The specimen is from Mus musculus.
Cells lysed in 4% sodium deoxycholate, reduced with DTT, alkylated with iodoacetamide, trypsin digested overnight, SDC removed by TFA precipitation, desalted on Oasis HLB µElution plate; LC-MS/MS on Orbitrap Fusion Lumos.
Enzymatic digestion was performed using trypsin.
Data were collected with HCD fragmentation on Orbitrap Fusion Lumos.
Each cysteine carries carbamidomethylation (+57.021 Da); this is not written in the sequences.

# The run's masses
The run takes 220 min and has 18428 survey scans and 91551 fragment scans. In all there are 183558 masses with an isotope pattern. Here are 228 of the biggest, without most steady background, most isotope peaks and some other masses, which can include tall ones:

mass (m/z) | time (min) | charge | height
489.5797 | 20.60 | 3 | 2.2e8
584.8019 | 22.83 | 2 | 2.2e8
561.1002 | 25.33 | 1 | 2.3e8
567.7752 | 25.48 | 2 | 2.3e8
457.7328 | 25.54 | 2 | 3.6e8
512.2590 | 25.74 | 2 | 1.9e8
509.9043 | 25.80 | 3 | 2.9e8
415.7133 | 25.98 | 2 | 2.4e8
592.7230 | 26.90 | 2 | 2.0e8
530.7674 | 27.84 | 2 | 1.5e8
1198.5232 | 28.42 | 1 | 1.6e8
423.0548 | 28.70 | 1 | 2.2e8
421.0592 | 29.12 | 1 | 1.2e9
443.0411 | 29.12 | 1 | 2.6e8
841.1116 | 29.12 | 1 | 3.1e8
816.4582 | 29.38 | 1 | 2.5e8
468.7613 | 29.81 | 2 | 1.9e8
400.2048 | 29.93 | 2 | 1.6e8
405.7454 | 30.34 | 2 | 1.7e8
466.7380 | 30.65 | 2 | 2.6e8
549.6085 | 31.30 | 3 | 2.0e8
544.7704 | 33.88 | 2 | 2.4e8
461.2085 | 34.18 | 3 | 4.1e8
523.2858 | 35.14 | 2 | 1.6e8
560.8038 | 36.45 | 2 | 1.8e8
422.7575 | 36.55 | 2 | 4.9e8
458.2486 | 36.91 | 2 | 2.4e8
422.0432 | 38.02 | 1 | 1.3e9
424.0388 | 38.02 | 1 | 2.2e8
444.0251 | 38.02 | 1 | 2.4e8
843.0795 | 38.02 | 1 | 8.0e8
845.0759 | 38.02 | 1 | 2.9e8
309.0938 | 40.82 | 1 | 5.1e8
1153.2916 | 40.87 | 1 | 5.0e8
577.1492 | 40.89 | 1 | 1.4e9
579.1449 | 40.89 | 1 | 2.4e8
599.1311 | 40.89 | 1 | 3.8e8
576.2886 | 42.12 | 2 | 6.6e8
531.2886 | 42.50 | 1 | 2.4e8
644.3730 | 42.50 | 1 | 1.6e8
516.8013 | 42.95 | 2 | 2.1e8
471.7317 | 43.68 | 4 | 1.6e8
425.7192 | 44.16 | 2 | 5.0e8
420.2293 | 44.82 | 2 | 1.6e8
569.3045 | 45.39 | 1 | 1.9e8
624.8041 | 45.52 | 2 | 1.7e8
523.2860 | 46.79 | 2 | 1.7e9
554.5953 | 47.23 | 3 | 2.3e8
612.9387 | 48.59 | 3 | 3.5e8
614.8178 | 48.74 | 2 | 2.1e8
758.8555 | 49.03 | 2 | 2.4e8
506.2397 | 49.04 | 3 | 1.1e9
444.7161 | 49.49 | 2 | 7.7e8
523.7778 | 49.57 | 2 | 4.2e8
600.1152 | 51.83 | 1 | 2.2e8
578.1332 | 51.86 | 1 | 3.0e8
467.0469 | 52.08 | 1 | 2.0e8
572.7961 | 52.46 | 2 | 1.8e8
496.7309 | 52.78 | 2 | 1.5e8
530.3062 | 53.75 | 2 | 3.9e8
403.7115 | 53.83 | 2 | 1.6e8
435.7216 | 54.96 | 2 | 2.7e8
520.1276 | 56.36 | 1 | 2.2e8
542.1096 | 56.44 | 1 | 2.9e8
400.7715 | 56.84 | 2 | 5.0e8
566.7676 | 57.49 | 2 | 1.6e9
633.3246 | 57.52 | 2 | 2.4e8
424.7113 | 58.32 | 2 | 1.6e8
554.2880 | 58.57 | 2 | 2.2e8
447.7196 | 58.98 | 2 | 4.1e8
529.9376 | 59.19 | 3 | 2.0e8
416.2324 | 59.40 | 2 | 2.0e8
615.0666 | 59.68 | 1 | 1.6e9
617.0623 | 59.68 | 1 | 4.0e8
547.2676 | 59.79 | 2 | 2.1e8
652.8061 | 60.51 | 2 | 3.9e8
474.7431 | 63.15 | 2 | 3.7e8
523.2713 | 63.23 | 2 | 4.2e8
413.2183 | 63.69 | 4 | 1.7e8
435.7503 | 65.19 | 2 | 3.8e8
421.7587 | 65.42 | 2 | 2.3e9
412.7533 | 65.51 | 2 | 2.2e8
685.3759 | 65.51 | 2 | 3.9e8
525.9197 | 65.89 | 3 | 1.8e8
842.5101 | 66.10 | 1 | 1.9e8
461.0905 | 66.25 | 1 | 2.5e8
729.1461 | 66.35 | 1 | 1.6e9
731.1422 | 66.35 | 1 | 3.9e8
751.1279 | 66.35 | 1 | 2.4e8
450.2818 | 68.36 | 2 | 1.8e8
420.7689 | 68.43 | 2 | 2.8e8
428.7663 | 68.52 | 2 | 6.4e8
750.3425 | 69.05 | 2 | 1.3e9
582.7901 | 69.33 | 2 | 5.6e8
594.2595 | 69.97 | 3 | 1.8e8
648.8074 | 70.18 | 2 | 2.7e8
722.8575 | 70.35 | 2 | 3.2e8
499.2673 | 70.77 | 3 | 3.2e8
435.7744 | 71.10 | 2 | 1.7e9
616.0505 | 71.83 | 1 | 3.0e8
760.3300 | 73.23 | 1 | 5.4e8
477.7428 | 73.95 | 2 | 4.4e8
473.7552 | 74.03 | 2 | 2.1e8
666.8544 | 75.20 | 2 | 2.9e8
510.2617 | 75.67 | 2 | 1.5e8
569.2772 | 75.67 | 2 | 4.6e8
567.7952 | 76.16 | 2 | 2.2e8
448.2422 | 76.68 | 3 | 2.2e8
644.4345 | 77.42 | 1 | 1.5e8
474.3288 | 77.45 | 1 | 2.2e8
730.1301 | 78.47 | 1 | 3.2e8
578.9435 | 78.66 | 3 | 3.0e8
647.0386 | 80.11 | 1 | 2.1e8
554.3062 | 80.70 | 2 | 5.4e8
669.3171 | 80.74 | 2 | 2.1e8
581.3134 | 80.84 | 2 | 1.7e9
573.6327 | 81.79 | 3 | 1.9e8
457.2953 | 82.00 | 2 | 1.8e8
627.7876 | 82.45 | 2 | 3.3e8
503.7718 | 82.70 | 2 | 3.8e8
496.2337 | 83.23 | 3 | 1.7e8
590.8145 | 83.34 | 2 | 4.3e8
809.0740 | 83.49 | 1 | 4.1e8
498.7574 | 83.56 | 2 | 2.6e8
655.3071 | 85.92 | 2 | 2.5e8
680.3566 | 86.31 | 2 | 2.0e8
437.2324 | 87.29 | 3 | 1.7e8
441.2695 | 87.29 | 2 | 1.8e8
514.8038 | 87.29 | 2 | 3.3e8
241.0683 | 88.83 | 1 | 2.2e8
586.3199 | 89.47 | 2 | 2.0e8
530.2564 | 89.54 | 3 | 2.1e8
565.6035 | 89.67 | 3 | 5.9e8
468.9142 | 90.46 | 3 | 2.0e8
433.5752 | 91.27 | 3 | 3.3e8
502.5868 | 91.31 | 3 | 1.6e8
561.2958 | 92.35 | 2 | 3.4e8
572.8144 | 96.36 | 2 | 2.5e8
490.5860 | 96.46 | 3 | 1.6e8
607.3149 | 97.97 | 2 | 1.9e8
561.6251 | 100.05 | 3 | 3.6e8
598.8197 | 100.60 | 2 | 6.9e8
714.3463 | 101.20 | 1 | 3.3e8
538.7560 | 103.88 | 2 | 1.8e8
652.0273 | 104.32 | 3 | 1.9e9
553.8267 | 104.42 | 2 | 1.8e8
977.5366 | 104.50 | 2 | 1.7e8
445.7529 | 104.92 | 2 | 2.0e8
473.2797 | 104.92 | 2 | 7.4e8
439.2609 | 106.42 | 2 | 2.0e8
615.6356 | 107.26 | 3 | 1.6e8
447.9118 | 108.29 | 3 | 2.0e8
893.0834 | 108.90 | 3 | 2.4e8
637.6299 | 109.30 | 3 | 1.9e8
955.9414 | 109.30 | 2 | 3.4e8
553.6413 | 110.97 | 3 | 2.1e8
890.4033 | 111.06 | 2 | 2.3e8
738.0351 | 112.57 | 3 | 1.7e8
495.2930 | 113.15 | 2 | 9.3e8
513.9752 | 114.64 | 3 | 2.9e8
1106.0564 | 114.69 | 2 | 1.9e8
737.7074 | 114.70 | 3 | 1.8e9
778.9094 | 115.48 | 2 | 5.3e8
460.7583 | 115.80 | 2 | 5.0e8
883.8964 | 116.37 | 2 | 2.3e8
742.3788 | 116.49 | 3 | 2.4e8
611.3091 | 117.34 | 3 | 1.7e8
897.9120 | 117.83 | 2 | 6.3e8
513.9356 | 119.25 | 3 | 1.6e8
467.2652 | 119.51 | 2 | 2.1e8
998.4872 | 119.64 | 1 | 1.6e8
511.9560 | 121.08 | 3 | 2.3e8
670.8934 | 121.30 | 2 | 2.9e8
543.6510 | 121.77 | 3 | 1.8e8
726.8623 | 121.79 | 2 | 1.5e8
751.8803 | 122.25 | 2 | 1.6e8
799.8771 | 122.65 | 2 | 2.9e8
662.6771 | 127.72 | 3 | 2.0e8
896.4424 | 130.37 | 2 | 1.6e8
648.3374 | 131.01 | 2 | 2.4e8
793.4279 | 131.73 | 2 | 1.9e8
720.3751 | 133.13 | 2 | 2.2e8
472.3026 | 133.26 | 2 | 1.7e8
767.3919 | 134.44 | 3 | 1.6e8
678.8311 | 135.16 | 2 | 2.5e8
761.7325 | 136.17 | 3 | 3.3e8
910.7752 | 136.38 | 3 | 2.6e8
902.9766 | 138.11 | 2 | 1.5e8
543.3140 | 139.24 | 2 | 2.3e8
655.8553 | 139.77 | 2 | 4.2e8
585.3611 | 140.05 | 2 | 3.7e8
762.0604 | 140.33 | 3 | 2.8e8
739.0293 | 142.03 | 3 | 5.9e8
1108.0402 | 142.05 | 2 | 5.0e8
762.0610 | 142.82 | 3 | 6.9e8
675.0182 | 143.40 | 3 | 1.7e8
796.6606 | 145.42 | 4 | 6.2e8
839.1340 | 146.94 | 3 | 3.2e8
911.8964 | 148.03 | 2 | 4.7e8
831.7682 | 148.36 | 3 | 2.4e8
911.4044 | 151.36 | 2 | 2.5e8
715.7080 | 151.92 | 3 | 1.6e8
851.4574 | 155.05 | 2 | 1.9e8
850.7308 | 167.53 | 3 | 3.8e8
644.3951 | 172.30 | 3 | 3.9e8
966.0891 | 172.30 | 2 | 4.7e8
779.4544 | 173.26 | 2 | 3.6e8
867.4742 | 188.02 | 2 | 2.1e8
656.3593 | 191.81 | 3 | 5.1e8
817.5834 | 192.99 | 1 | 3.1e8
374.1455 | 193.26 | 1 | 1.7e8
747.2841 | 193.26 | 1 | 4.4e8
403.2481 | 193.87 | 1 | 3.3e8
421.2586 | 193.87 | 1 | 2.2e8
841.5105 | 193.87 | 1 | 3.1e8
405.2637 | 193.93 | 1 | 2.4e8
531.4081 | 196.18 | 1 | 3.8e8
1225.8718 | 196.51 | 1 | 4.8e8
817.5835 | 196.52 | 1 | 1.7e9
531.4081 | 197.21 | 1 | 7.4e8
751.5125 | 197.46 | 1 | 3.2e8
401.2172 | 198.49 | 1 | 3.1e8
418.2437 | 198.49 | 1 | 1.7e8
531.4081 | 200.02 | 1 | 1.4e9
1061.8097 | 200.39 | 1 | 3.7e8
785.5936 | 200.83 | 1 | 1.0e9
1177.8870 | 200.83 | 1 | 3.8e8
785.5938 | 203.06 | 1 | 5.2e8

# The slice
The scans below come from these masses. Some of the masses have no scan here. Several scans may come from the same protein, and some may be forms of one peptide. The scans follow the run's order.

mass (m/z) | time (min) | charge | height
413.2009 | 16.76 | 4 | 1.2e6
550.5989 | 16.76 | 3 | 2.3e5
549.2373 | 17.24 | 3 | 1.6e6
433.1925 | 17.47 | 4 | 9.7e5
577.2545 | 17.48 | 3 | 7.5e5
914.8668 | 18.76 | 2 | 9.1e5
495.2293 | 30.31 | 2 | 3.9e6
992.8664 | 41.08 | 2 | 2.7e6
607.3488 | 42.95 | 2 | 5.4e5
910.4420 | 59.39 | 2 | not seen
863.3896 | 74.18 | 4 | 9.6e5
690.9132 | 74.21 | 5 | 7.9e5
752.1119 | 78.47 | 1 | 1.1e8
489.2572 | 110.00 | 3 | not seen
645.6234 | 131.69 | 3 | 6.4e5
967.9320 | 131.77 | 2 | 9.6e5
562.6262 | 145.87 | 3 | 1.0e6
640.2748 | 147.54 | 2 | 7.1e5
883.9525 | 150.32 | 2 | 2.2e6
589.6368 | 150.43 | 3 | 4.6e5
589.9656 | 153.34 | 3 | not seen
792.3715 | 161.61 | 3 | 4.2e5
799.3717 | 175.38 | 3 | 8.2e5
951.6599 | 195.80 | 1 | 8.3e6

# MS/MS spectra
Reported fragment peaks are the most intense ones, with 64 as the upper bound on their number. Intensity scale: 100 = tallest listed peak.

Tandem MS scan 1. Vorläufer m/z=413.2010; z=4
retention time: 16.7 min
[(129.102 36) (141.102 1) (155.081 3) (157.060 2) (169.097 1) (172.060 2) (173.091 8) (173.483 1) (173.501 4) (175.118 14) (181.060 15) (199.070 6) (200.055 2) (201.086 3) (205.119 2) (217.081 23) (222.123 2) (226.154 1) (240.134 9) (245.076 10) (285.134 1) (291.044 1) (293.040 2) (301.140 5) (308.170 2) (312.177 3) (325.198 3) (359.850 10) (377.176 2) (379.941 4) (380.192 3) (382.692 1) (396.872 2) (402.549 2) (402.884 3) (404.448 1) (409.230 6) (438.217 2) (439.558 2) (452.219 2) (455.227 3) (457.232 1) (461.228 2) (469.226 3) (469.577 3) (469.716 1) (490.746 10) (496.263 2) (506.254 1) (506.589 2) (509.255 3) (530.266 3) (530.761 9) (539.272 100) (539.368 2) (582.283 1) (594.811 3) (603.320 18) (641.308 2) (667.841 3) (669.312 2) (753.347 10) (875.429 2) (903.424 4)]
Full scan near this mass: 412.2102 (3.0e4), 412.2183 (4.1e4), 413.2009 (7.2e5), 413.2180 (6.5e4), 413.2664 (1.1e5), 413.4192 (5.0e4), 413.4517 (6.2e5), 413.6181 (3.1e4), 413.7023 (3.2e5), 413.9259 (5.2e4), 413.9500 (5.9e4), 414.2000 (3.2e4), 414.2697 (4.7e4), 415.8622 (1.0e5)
Proposed peptides: {"DEAEKPARPCSPHR": "99%"}
Protein: Active breakpoint cluster region-related protein (Abr, A0A571BG95)
Annotated peaks:
- 141.102: PA-CO internal
- 169.097: PA internal
- 173.091: EA-CO internal
- 175.118: y1
- 201.086: EA internal
- 205.119: y3++
- 217.081: a2
- 226.154: KP internal
- 245.076: b2
- 312.177: y2
- 325.198: PAR internal
- 359.850: y9+++
- 377.176: y6++
- 402.549: y10+++
- 402.884: y10+++ iso1
- 409.230: y3
- 455.227: y7++
- 490.746: y8++
- 496.263: y4
- 530.266: y9-H2O++
- 530.761: y9-NH3++
- 539.272: y9++
- 582.283: PARPC internal
- 594.811: y10-NH3++
- 603.320: y10++
- 667.841: y11++
- 669.312: PARPCS internal
- 753.347: y6

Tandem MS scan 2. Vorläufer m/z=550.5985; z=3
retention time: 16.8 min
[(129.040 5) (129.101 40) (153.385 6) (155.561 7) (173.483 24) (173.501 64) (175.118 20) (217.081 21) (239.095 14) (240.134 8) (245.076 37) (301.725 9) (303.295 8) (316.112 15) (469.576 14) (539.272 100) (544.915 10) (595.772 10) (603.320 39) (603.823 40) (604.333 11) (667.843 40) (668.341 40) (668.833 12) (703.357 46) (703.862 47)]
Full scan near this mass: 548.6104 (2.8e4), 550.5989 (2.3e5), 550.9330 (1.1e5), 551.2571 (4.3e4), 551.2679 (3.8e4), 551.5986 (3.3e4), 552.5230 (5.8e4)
Same neutral mass as scan 1, in a different charge state and at about the same time. The peaks in common include scan 1's b2, y1, y9++, y10++ and y11++.
Proposed peptides: {"DEAEKPARPCSPHR": "90%"}
Protein: Active breakpoint cluster region-related protein (Abr, A0A571BG95)
Annotated peaks:
- 175.118: y1
- 217.081: a2
- 245.076: b2
- 316.112: b3
- 539.272: y9++
- 544.915: parent-NH3+++
- 603.320: y10++
- 603.823: y10++ iso1
- 667.843: y11++
- 668.341: y11++ iso1
- 703.357: y12++
- 703.862: y12++ iso1

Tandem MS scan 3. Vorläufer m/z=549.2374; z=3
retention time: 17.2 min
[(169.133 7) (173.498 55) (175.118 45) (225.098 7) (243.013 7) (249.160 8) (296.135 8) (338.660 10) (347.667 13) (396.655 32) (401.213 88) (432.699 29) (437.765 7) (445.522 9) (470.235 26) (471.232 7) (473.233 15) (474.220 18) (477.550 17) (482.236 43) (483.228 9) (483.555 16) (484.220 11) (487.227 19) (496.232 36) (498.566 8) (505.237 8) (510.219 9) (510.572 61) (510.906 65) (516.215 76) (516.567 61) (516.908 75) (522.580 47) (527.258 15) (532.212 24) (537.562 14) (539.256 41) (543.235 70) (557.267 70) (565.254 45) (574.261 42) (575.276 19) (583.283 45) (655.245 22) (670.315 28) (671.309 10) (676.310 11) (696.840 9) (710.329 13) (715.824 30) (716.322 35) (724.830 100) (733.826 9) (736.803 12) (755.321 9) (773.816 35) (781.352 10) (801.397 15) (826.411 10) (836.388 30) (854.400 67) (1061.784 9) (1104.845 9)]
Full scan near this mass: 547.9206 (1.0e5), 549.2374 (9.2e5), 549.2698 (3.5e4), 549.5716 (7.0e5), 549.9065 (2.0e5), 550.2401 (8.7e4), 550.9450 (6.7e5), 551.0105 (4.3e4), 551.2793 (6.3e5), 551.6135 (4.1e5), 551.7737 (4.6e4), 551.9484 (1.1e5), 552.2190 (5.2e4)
Proposed peptides: {"VPDRDSPSHSS(+79.97)PER": "95%"}
Protein: Active breakpoint cluster region-related protein (Abr, A0A571BG95)
Annotated peaks:
- 169.133: a2
- 175.118: y1
- 225.098: SH internal
- 347.667: y6-H3PO4++
- 396.655: y6++
- 401.213: y3
- 445.522: y11+++
- 470.235: y4-H3PO4
- 483.228: y9-H3PO4++
- 487.227: b9-H2O++
- 496.232: b9++
- 516.215: y13+++
- 532.212: y9++
- 543.235: parent-H2O+++
- 557.267: y5-H3PO4
- 574.261: b11-H3PO4++
- 583.283: b5
- 655.245: y5
- 670.315: b6
- 724.830: y13-H3PO4++
- 773.816: y13++
- 781.352: y7-H3PO4
- 836.388: b8-H2O
- 854.400: b8

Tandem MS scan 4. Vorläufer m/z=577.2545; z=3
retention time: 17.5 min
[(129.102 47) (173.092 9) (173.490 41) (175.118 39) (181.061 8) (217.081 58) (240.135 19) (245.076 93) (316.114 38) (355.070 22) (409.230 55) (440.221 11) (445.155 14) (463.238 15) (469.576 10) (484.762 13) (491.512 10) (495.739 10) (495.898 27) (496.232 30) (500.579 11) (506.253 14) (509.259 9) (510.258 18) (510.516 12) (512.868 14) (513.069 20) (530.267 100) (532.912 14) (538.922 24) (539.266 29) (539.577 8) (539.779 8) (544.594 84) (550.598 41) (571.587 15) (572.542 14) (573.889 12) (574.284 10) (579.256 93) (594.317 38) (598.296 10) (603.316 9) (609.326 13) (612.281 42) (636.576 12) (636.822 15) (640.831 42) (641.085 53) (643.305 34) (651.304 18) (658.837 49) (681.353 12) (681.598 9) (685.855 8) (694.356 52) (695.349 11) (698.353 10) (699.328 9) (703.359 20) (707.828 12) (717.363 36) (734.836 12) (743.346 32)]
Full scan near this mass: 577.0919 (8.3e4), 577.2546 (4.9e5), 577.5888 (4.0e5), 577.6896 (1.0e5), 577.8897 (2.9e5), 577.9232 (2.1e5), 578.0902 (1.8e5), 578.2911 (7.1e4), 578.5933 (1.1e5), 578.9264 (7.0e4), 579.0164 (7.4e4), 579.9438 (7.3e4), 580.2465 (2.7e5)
Against scan 1, the neutral mass is about 79.97 Da heavier. Recurring here: scan 1's b2, y1 and y3. Shifted by that mass, divided by the ion's charge: that scan's y9++ to 579.256, y10++ to 643.305, y11++ to 707.828.
Proposed peptides: {"DEAEKPARPCS(+79.97)PHR": "85%"}
Protein: Active breakpoint cluster region-related protein (Abr, A0A571BG95)
Annotated peaks:
- 175.118: y1
- 217.081: a2
- 245.076: b2
- 316.114: b3
- 409.230: y3
- 440.221: b8-H2O++
- 445.155: b4
- 495.898: y12+++
- 496.232: y12+++ iso1
- 530.267: y9-H3PO4++
- 544.594: parent-H3PO4+++
- 579.256: y9++
- 594.317: y10-H3PO4++
- 612.281: b11-H3PO4++
- 643.305: y10++
- 658.837: y11-H3PO4++
- 694.356: y12-H3PO4++
- 707.828: y11++
- 734.836: y12-NH3++
- 743.346: y12++

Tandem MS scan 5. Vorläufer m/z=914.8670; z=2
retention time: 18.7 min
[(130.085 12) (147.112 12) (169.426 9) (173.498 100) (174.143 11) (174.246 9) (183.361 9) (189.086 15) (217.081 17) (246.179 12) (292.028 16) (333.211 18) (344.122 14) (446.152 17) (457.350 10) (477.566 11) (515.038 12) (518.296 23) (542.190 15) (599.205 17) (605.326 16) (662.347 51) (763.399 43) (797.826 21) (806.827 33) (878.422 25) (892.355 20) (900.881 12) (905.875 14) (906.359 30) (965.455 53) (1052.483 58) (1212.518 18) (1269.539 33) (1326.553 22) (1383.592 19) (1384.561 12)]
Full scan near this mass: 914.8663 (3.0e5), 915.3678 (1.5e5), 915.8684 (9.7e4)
Proposed peptides: {"SEGGDGGGCSSDTGSGGASVK": "99%"}
Protein: Active breakpoint cluster region-related protein (Abr, A0A571BG95)
Annotated peaks:
- 130.085: y1-NH3
- 147.112: y1
- 189.086: a2
- 217.081: b2
- 246.179: y2
- 333.211: y3
- 446.152: b5
- 518.296: y6
- 542.190: b7-H2O
- 599.205: b8-H2O
- 605.326: y7
- 662.347: y8
- 763.399: y9
- 797.826: y19-H2O++
- 806.827: y19++
- 878.422: y10
- 905.875: parent-H2O++
- 906.359: parent-NH3++
- 965.455: y11
- 1052.483: y12
- 1212.518: y13
- 1269.539: y14
- 1326.553: y15
- 1383.592: y16

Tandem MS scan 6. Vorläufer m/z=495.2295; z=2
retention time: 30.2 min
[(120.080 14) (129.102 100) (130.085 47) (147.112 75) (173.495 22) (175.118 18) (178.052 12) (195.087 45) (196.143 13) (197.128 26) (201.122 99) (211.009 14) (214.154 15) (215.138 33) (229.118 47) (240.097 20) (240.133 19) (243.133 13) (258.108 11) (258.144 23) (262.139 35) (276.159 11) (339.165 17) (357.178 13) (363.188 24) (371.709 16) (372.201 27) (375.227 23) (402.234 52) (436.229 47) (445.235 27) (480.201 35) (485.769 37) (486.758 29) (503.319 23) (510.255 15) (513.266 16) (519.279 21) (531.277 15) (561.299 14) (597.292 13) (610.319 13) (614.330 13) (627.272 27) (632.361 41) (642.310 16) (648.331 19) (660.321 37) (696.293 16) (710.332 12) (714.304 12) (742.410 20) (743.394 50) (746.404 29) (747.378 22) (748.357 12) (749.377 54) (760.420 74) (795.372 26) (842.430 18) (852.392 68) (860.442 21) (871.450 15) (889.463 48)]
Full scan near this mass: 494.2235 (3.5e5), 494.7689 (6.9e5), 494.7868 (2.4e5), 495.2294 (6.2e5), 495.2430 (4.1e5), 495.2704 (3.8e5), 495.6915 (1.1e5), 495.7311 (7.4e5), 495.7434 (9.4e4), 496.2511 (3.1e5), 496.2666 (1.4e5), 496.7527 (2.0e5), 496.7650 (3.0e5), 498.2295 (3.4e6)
Proposed peptides: {"HGGPMFSEK": "99%"}
Protein: Ras-related protein Rab-43 (Rab43, Q8CG50)
Annotated peaks:
- 120.080: Imm-F
- 129.102: y1-H2O
- 130.085: y1-NH3
- 147.112: y1
- 195.087: b2
- 258.144: y2-H2O
- 276.159: y2
- 363.188: y3
- 480.201: b5
- 510.255: y4
- 627.272: b6
- 696.293: b7-H2O
- 714.304: b7
- 795.372: y7
- 852.392: y8

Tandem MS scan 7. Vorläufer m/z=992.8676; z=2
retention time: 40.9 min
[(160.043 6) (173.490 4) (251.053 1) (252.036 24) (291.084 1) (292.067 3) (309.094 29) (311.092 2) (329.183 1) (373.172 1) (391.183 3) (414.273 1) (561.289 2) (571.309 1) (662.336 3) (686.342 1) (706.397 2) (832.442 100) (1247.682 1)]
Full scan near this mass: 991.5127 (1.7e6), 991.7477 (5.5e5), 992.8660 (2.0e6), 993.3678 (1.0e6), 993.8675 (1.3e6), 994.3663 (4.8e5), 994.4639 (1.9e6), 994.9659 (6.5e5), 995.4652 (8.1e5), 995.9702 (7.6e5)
Proposed peptides: no reliable match

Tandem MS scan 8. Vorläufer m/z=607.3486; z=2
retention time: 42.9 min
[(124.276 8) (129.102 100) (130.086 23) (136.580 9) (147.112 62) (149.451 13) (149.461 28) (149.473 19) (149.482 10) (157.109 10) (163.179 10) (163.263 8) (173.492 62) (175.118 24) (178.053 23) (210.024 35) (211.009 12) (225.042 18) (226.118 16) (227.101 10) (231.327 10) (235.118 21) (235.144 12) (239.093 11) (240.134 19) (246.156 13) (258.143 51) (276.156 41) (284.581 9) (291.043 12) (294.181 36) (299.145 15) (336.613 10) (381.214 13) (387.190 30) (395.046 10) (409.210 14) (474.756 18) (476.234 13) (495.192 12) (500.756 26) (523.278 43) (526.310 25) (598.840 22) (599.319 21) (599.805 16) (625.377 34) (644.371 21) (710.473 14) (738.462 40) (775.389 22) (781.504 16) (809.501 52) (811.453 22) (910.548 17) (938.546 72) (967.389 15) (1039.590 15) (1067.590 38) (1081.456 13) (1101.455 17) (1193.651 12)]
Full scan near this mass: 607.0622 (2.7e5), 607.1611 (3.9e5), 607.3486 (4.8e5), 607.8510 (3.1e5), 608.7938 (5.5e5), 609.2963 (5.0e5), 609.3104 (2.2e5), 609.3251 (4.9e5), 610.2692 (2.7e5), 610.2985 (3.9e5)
Proposed peptides: {"RLQQVLAEEK": "99%"}
Protein: Active breakpoint cluster region-related protein (Abr, A0A571BG95)
Annotated peaks:
- 129.102: y1-H2O
- 130.086: y1-NH3
- 147.112: y1
- 258.143: y2-H2O
- 276.156: y2
- 387.190: y3-H2O
- 476.234: y4
- 526.310: b4
- 598.840: parent-NH3++
- 625.377: b5
- 710.473: a6
- 738.462: b6
- 781.504: a7
- 809.501: b7
- 910.548: a8
- 938.546: b8
- 1039.590: y9-H2O
- 1067.590: b9

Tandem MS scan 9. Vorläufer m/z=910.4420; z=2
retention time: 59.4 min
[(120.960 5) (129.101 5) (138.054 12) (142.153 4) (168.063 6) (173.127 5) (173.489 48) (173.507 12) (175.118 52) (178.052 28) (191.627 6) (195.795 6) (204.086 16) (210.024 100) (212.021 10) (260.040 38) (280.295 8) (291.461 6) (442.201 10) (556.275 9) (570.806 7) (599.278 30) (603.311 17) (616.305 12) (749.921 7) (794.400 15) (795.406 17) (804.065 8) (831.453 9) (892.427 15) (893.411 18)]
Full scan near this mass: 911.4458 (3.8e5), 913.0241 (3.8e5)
Proposed peptides: no peptide assigned

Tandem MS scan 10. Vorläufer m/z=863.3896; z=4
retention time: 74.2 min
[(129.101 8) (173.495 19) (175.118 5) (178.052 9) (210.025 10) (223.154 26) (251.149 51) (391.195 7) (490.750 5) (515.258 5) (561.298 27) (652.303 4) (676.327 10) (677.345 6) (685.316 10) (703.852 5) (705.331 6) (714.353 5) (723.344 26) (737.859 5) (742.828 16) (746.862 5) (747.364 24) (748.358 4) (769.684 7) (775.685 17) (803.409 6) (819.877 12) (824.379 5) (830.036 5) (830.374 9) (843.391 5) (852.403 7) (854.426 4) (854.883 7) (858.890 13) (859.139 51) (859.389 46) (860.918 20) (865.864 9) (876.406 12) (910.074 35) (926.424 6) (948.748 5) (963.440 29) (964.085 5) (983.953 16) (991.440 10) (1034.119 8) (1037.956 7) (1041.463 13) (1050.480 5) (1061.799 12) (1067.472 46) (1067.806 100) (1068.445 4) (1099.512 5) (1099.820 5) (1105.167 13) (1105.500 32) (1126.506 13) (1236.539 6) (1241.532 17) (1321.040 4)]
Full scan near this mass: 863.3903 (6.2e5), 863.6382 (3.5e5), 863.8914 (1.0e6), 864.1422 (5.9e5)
Proposed peptides: {"HLTQQDTRPAEQSLDMDDKDYSEADGLSER": "99%"}
Protein: Band 4.1-like protein 1 (Epb41l1, Q9Z2H5)
Annotated peaks:
- 175.118: y1
- 223.154: a2
- 251.149: b2
- 391.195: y3
- 490.750: b8++
- 561.298: y5
- 676.327: y6
- 685.316: y12++
- 705.331: b6-H2O
- 723.344: b6
- 737.859: b13-H2O++
- 742.828: y13++
- 746.862: b13++
- 747.364: y7
- 775.685: b20+++
- 803.409: b14++
- 830.036: b21+++
- 830.374: b21+++ iso1
- 852.403: b15-NH3++
- 858.890: parent-H2O++++
- 859.139: parent-NH3++++
- 859.389: y8-NH3
- 860.918: b15++
- 865.864: y15++
- 876.406: y8
- 910.074: y24+++
- 963.440: y9
- 964.085: b25+++
- 983.953: b17++
- 1041.463: b18++
- 1067.472: y28+++
- 1067.806: y28+++ iso1
- 1105.167: y29+++
- 1105.500: y29+++ iso1
- 1126.506: y10
- 1241.532: y11

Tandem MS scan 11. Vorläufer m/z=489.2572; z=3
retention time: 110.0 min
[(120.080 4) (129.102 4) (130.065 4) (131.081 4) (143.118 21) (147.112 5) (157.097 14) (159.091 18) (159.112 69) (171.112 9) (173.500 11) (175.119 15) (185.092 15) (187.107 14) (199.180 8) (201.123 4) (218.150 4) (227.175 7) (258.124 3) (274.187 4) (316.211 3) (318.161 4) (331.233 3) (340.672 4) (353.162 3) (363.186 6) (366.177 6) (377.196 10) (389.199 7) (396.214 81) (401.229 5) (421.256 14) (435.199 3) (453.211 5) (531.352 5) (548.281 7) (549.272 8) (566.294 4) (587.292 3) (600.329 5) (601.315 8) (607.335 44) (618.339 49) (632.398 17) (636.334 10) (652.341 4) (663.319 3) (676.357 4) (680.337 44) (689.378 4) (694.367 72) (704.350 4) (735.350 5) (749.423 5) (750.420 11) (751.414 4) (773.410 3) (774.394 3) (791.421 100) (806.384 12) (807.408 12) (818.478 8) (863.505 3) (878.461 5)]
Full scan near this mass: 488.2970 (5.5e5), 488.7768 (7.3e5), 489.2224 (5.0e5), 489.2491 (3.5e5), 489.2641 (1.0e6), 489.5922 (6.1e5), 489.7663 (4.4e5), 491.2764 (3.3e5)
Proposed peptides: {"DIHSINPAQLMAR": "99%"}
Protein: STARD3 N-terminal-like protein (Stard3nl, Q9DCI3)
Annotated peaks:
- 175.119: y1
- 201.123: a2
- 340.672: b6++
- 366.177: b3
- 377.196: y3
- 389.199: b7++
- 435.199: b4-H2O
- 453.211: b4
- 548.281: b5-H2O
- 566.294: b5
- 601.315: y5-NH3
- 618.339: y5
- 652.341: a6
- 680.337: b6
- 689.378: y6
Probably co-isolated: SVPSWFVR (2+), giving b2 187.107, y2 274.187, y3 421.256, y4 607.335, y5 694.367, y6 791.421

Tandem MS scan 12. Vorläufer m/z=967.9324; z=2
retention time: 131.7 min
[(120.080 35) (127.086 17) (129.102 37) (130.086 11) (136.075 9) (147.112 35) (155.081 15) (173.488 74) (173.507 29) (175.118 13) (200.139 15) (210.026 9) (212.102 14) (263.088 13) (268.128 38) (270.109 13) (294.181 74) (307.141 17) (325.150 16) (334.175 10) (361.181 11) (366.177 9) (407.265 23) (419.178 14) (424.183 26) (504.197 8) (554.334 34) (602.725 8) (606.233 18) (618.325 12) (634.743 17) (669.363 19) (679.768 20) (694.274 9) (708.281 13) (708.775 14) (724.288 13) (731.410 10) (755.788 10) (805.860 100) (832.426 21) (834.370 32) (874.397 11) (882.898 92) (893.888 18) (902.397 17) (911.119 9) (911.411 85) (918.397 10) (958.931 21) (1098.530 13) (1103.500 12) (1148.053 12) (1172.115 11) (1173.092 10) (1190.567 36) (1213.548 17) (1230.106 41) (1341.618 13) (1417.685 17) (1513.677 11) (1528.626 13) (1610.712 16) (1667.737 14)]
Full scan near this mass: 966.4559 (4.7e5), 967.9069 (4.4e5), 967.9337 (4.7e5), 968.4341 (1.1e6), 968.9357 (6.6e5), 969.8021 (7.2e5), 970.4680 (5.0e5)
Proposed peptides: {"(+42.01)-AGPGPGDQDEHYDFLFK": "99%"}
Protein: Ras-related protein Rab-43 (Rab43, Q8CG50)
Annotated peaks:
- 120.080: Imm-F
- 127.086: GP-CO internal
- 129.102: y1-H2O
- 130.086: y1-NH3
- 136.075: Imm-Y
- 147.112: y1
- 155.081: GP internal
- 212.102: GPG internal
- 268.128: b3
- 270.109: PGD internal
- 294.181: y2
- 307.141: b4-H2O
- 325.150: b4
- 407.265: y3
- 424.183: PGPGD internal
- 554.334: y4
- 669.363: y5
- 755.788: b14-H2O++
- 805.860: y13++
- 832.426: y6
- 834.370: y14++
- 874.397: y15-NH3++
- 882.898: y15++
- 902.397: y16-H2O++
- 911.411: y16++
- 958.931: parent-H2O++
- 1098.530: y8
- 1213.548: y9
- 1341.618: y10
- 1513.677: y12
- 1610.712: y13
- 1667.737: y14

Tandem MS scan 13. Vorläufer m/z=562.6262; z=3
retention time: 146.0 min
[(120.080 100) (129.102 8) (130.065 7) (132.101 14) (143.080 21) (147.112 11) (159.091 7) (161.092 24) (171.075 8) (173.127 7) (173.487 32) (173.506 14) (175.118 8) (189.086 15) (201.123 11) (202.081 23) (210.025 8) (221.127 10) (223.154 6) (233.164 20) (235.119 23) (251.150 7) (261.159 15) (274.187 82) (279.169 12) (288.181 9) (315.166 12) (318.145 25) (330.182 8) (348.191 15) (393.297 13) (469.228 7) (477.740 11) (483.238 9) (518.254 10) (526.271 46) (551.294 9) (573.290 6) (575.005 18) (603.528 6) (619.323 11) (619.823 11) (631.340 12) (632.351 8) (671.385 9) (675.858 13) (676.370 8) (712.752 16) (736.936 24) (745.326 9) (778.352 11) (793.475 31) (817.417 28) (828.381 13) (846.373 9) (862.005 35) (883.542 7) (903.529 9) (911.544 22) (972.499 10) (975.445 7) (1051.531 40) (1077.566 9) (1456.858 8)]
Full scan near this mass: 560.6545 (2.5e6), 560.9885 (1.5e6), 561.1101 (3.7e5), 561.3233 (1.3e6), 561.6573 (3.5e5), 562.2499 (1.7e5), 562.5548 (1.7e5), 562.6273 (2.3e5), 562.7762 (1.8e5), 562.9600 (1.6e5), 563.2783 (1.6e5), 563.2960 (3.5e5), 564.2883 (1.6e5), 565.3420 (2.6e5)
Proposed peptides: {"STFLSVPHWIEDVR": "99%"}
Protein: Ras-related protein Rab-43 (Rab43, Q8CG50)
Annotated peaks:
- 120.080: Imm-F
- 159.091: Imm-W
- 161.092: a2
- 171.075: b2-H2O
- 173.127: LS-CO internal
- 175.118: y1
- 189.086: b2
- 201.123: LS internal
- 233.164: FL-CO internal
- 235.119: PH internal
- 261.159: FL internal
- 274.187: y2
- 318.145: b3-H2O
- 330.182: FLS-H2O internal
- 348.191: FLS internal
- 469.228: y7-NH3++
- 477.740: y7++
- 518.254: y4
- 526.271: y8++
- 619.323: y10++
- 619.823: y10++ iso1
- 631.340: y5
- 675.858: y11++
- 778.352: PHWIED internal
- 817.417: y6
- 1051.531: y8

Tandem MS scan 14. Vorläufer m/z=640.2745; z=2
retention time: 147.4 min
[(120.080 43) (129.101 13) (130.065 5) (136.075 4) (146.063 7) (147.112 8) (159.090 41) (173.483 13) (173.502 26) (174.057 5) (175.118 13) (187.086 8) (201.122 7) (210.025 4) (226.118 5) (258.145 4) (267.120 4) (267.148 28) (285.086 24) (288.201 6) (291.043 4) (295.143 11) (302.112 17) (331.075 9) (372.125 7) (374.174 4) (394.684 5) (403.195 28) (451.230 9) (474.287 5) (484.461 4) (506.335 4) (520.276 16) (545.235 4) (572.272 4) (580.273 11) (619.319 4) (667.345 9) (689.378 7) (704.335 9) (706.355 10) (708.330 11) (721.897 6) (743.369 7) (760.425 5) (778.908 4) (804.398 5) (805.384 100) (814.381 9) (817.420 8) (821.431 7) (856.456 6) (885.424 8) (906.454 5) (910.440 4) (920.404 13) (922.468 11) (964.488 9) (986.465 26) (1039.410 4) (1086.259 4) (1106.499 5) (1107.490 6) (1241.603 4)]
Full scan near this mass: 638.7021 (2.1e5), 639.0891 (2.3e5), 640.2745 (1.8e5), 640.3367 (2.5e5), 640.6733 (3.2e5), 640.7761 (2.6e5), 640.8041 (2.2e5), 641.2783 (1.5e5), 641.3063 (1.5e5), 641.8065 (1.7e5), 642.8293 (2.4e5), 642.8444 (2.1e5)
Proposed peptides: {"(+42.01)-MWDPQEFER": "99%"}
Protein: Active breakpoint cluster region-related protein (Abr, A0A571BG95)
Annotated peaks:
- 120.080: Imm-F
- 146.063: a1
- 159.090: Imm-W
- 174.057: b1
- 175.118: y1
- 226.118: PQ internal
- 302.112: WD internal
- 394.684: y6-NH3++
- 403.195: y6++
- 451.230: y3
- 545.235: y8-NH3++
- 580.273: y4
- 708.330: y5
- 805.384: y6
- 920.404: y7
- 1106.499: y8

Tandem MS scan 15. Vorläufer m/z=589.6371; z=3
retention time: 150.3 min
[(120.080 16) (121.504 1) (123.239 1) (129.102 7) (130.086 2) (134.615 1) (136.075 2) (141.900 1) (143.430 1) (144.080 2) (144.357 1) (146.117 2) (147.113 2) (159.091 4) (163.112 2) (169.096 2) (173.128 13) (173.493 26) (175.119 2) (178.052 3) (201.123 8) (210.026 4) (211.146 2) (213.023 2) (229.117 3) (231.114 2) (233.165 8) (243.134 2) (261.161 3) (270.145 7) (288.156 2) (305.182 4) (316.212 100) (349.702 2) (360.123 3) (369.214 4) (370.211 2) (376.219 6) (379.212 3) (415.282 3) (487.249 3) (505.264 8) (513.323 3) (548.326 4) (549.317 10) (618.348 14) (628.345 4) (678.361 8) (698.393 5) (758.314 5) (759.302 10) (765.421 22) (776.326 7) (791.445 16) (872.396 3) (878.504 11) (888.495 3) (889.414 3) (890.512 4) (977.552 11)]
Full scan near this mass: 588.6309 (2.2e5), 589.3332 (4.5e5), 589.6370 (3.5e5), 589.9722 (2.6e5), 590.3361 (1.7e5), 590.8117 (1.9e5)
Proposed peptides: {"QFAEENGLLFLEASAK": "99%"}
Protein: Ras-related protein Rab-14 (Rab14, Q91V41)
Annotated peaks:
- 120.080: Imm-F
- 129.102: y1-H2O
- 130.086: y1-NH3
- 147.113: y1
- 201.123: y2-NH3
- 288.156: y3-NH3
- 305.182: y3
- 376.219: y4
- 487.249: y5-H2O
- 505.264: y5
- 618.348: y6
- 758.314: b7-H2O
- 759.302: b7-NH3
- 765.421: y7
- 776.326: b7
- 872.396: b8-NH3
- 878.504: y8
- 889.414: b8

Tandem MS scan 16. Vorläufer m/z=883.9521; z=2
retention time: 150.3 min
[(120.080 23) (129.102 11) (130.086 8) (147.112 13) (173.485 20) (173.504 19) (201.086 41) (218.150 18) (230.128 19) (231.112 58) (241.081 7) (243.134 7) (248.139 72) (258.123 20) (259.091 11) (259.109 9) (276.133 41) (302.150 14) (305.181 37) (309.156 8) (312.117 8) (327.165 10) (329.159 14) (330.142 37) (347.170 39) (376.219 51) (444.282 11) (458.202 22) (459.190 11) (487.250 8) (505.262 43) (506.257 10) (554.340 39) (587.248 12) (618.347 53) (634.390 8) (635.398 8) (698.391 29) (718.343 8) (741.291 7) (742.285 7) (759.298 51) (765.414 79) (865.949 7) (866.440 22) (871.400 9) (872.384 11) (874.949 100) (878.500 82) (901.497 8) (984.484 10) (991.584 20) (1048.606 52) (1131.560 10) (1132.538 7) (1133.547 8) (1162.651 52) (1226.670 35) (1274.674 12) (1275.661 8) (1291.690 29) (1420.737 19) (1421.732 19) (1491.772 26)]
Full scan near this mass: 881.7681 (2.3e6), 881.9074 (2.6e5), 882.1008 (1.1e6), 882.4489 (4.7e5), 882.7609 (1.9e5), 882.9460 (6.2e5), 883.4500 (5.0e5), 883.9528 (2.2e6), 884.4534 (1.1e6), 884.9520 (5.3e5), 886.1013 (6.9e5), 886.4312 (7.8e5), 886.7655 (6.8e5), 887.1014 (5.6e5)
The same neutral mass as scan 15, at another charge and at about the same time. Recurring here: scan 15's y1, y3, y4, y5, y6, y7 and y8.
Proposed peptides: {"QFAEENGLLFLEASAK": "99%"}
Protein: Ras-related protein Rab-14 (Rab14, Q91V41)
Annotated peaks:
- 120.080: Imm-F
- 129.102: y1-H2O
- 130.086: y1-NH3
- 147.112: y1
- 201.086: AE internal
- 218.150: y2
- 241.081: EE-H2O internal
- 243.134: LE internal
- 248.139: a2
- 258.123: b2-H2O
- 259.091: EE internal
- 259.109: b2-NH3
- 276.133: b2
- 305.181: y3
- 329.159: b3-H2O
- 330.142: b3-NH3
- 347.170: b3
- 376.219: y4
- 458.202: b4-H2O
- 459.190: b4-NH3
- 487.250: y5-H2O
- 505.262: y5
- 587.248: b5-H2O
- 618.347: y6
- 759.298: b7-NH3
- 765.414: y7
- 871.400: b8-H2O
- 872.384: b8-NH3
- 874.949: parent-H2O++
- 878.500: y8
- 984.484: b9-H2O
- 991.584: y9
- 1048.606: y10
- 1132.538: b10-NH3
- 1133.547: b10-NH3 iso1
- 1162.651: y11
- 1274.674: y12-NH3
- 1291.690: y12
- 1420.737: y13
- 1421.732: y13 iso1
- 1491.772: y14

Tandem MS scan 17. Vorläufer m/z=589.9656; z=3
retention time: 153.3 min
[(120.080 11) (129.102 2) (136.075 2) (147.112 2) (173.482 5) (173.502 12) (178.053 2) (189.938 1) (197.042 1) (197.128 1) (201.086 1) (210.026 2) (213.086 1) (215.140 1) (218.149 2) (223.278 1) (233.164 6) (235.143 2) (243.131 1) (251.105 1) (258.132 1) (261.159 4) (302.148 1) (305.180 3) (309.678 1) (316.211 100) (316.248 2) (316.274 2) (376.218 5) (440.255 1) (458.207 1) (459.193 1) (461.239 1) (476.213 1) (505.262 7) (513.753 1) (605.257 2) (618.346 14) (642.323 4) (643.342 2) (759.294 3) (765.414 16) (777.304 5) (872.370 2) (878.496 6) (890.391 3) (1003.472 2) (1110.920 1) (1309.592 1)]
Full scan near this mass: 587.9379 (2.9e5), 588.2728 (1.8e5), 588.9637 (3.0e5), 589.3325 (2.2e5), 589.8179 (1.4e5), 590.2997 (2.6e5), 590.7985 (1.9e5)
Compared with scan 16, this peptide measures about 0.99 Da heavier. The peaks in common include that scan's y1, y2, y3, y4, y5, y6, y7 and y8.
Proposed peptides: {"QFAEEN(+0.98)GLLFLEASAK": "95%"}
Protein: Ras-related protein Rab-14 (Rab14, Q91V41)
Annotated peaks:
- 120.080: Imm-F
- 129.102: y1-H2O
- 147.112: y1
- 218.149: y2
- 305.180: y3
- 309.678: y6++
- 376.218: y4
- 458.207: b4-H2O
- 461.239: FLEA internal
- 476.213: b4
- 505.262: y5
- 605.257: b5
- 618.346: y6
- 759.294: b7-H2O
- 765.414: y7
- 777.304: b7
- 872.370: b8-H2O
- 878.496: y8
- 890.391: b8
- 1003.472: b9

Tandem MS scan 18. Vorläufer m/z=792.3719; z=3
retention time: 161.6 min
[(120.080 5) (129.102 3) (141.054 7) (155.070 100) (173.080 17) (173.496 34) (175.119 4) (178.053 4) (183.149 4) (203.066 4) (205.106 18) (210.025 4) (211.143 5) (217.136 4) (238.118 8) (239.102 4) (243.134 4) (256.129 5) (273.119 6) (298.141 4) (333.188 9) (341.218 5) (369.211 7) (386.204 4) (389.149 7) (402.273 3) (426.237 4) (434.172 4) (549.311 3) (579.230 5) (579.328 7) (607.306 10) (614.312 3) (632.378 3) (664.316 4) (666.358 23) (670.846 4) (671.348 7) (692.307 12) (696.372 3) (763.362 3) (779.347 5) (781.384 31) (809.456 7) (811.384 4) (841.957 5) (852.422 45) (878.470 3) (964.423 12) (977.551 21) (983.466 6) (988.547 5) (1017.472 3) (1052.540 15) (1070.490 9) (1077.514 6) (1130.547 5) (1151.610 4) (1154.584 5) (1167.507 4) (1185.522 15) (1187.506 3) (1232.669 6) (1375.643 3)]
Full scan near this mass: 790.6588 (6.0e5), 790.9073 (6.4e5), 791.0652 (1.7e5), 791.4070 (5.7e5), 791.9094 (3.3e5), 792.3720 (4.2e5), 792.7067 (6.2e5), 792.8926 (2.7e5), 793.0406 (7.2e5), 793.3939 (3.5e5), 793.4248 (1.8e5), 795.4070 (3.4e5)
Proposed peptides: {"LCDFGVSGQLIDSMAN(+0.98)SFVGTR": "99%"}
Protein: Dual specificity mitogen-activated protein kinase kinase 1 (Map2k1, P31938) (or a close relative)
Annotated peaks:
- 120.080: Imm-F
- 175.119: y1
- 273.119: SGQ internal
- 333.188: y3
- 386.204: SGQL internal
- 389.149: b3
- 579.328: y5
- 664.316: a6
- 666.358: y6
- 692.307: b6
- 779.347: b7
- 781.384: y7
- 852.422: y8
- 964.423: b9
- 983.466: y9
- 1070.490: y10
- 1077.514: b10
- 1167.507: y11-H2O
- 1185.522: y11

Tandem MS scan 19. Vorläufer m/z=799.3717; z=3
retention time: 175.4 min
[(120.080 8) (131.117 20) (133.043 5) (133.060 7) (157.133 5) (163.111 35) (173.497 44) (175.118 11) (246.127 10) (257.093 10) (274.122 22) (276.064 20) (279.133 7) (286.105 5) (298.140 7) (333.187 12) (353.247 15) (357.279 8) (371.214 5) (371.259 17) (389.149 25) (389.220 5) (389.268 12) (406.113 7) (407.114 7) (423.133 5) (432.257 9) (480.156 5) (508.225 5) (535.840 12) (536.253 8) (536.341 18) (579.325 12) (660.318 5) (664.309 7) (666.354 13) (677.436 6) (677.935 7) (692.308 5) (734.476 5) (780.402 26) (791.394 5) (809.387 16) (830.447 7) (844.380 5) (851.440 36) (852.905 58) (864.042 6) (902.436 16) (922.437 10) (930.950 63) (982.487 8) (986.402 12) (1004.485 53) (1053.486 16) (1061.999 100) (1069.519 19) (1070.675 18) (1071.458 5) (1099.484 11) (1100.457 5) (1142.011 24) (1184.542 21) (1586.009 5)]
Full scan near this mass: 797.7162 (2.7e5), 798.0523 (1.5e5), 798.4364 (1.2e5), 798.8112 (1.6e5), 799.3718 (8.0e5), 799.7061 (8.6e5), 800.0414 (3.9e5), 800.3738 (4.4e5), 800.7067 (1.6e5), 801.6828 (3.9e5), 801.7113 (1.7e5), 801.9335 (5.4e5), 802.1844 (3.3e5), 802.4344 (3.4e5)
Proposed peptides: no reliable match

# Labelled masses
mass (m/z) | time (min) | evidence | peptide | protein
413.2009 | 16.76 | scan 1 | DEAEKPARPCSPHR | Abr
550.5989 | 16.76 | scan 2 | DEAEKPARPCSPHR | Abr
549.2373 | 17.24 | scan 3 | VPDRDSPSHSS(+79.97)PER | Abr
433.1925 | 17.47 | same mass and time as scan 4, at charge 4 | DEAEKPARPCS(+79.97)PHR | Abr
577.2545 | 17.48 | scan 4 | DEAEKPARPCS(+79.97)PHR | Abr
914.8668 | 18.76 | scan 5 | SEGGDGGGCSSDTGSGGASVK | Abr
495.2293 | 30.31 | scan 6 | HGGPMFSEK | Rab43
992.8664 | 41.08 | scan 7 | unassigned | -
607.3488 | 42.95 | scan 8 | RLQQVLAEEK | Abr
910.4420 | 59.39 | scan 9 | unassigned | -
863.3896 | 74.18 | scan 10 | HLTQQDTRPAEQSLDMDDKDYSEADGLSER | Epb41l1
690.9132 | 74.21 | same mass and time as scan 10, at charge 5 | HLTQQDTRPAEQSLDMDDKDYSEADGLSER | Epb41l1
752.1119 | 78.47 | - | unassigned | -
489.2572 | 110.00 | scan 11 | DIHSINPAQLMAR | Stard3nl
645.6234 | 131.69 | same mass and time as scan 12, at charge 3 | (+42.01)-AGPGPGDQDEHYDFLFK | Rab43
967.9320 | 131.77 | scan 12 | (+42.01)-AGPGPGDQDEHYDFLFK | Rab43
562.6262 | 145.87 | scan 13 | STFLSVPHWIEDVR | Rab43
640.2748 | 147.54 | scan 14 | (+42.01)-MWDPQEFER | Abr
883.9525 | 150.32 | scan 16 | QFAEENGLLFLEASAK | Rab14
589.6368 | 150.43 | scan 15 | QFAEENGLLFLEASAK | Rab14
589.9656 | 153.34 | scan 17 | QFAEEN(+0.98)GLLFLEASAK | Rab14
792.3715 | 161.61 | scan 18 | LCDFGVSGQLIDSMAN(+0.98)SFVGTR | Map2k1 (or a close relative)
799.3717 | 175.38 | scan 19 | unassigned | -
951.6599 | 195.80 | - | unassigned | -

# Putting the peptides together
- Scans 1, 2, 3, 4, 5, 8 and 14: 5 peptides of Active breakpoint cluster region-related protein (Abr, A0A571BG95). These scans cover residues 1-9, 44-53, 75-95, 255-268 and 316-329 of its 1185 residues.
- Scans 6, 12 and 13: 3 peptides of Ras-related protein Rab-43 (Rab43, Q8CG50). These scans cover residues 2-18, 102-115 and 182-190 of its 210 residues.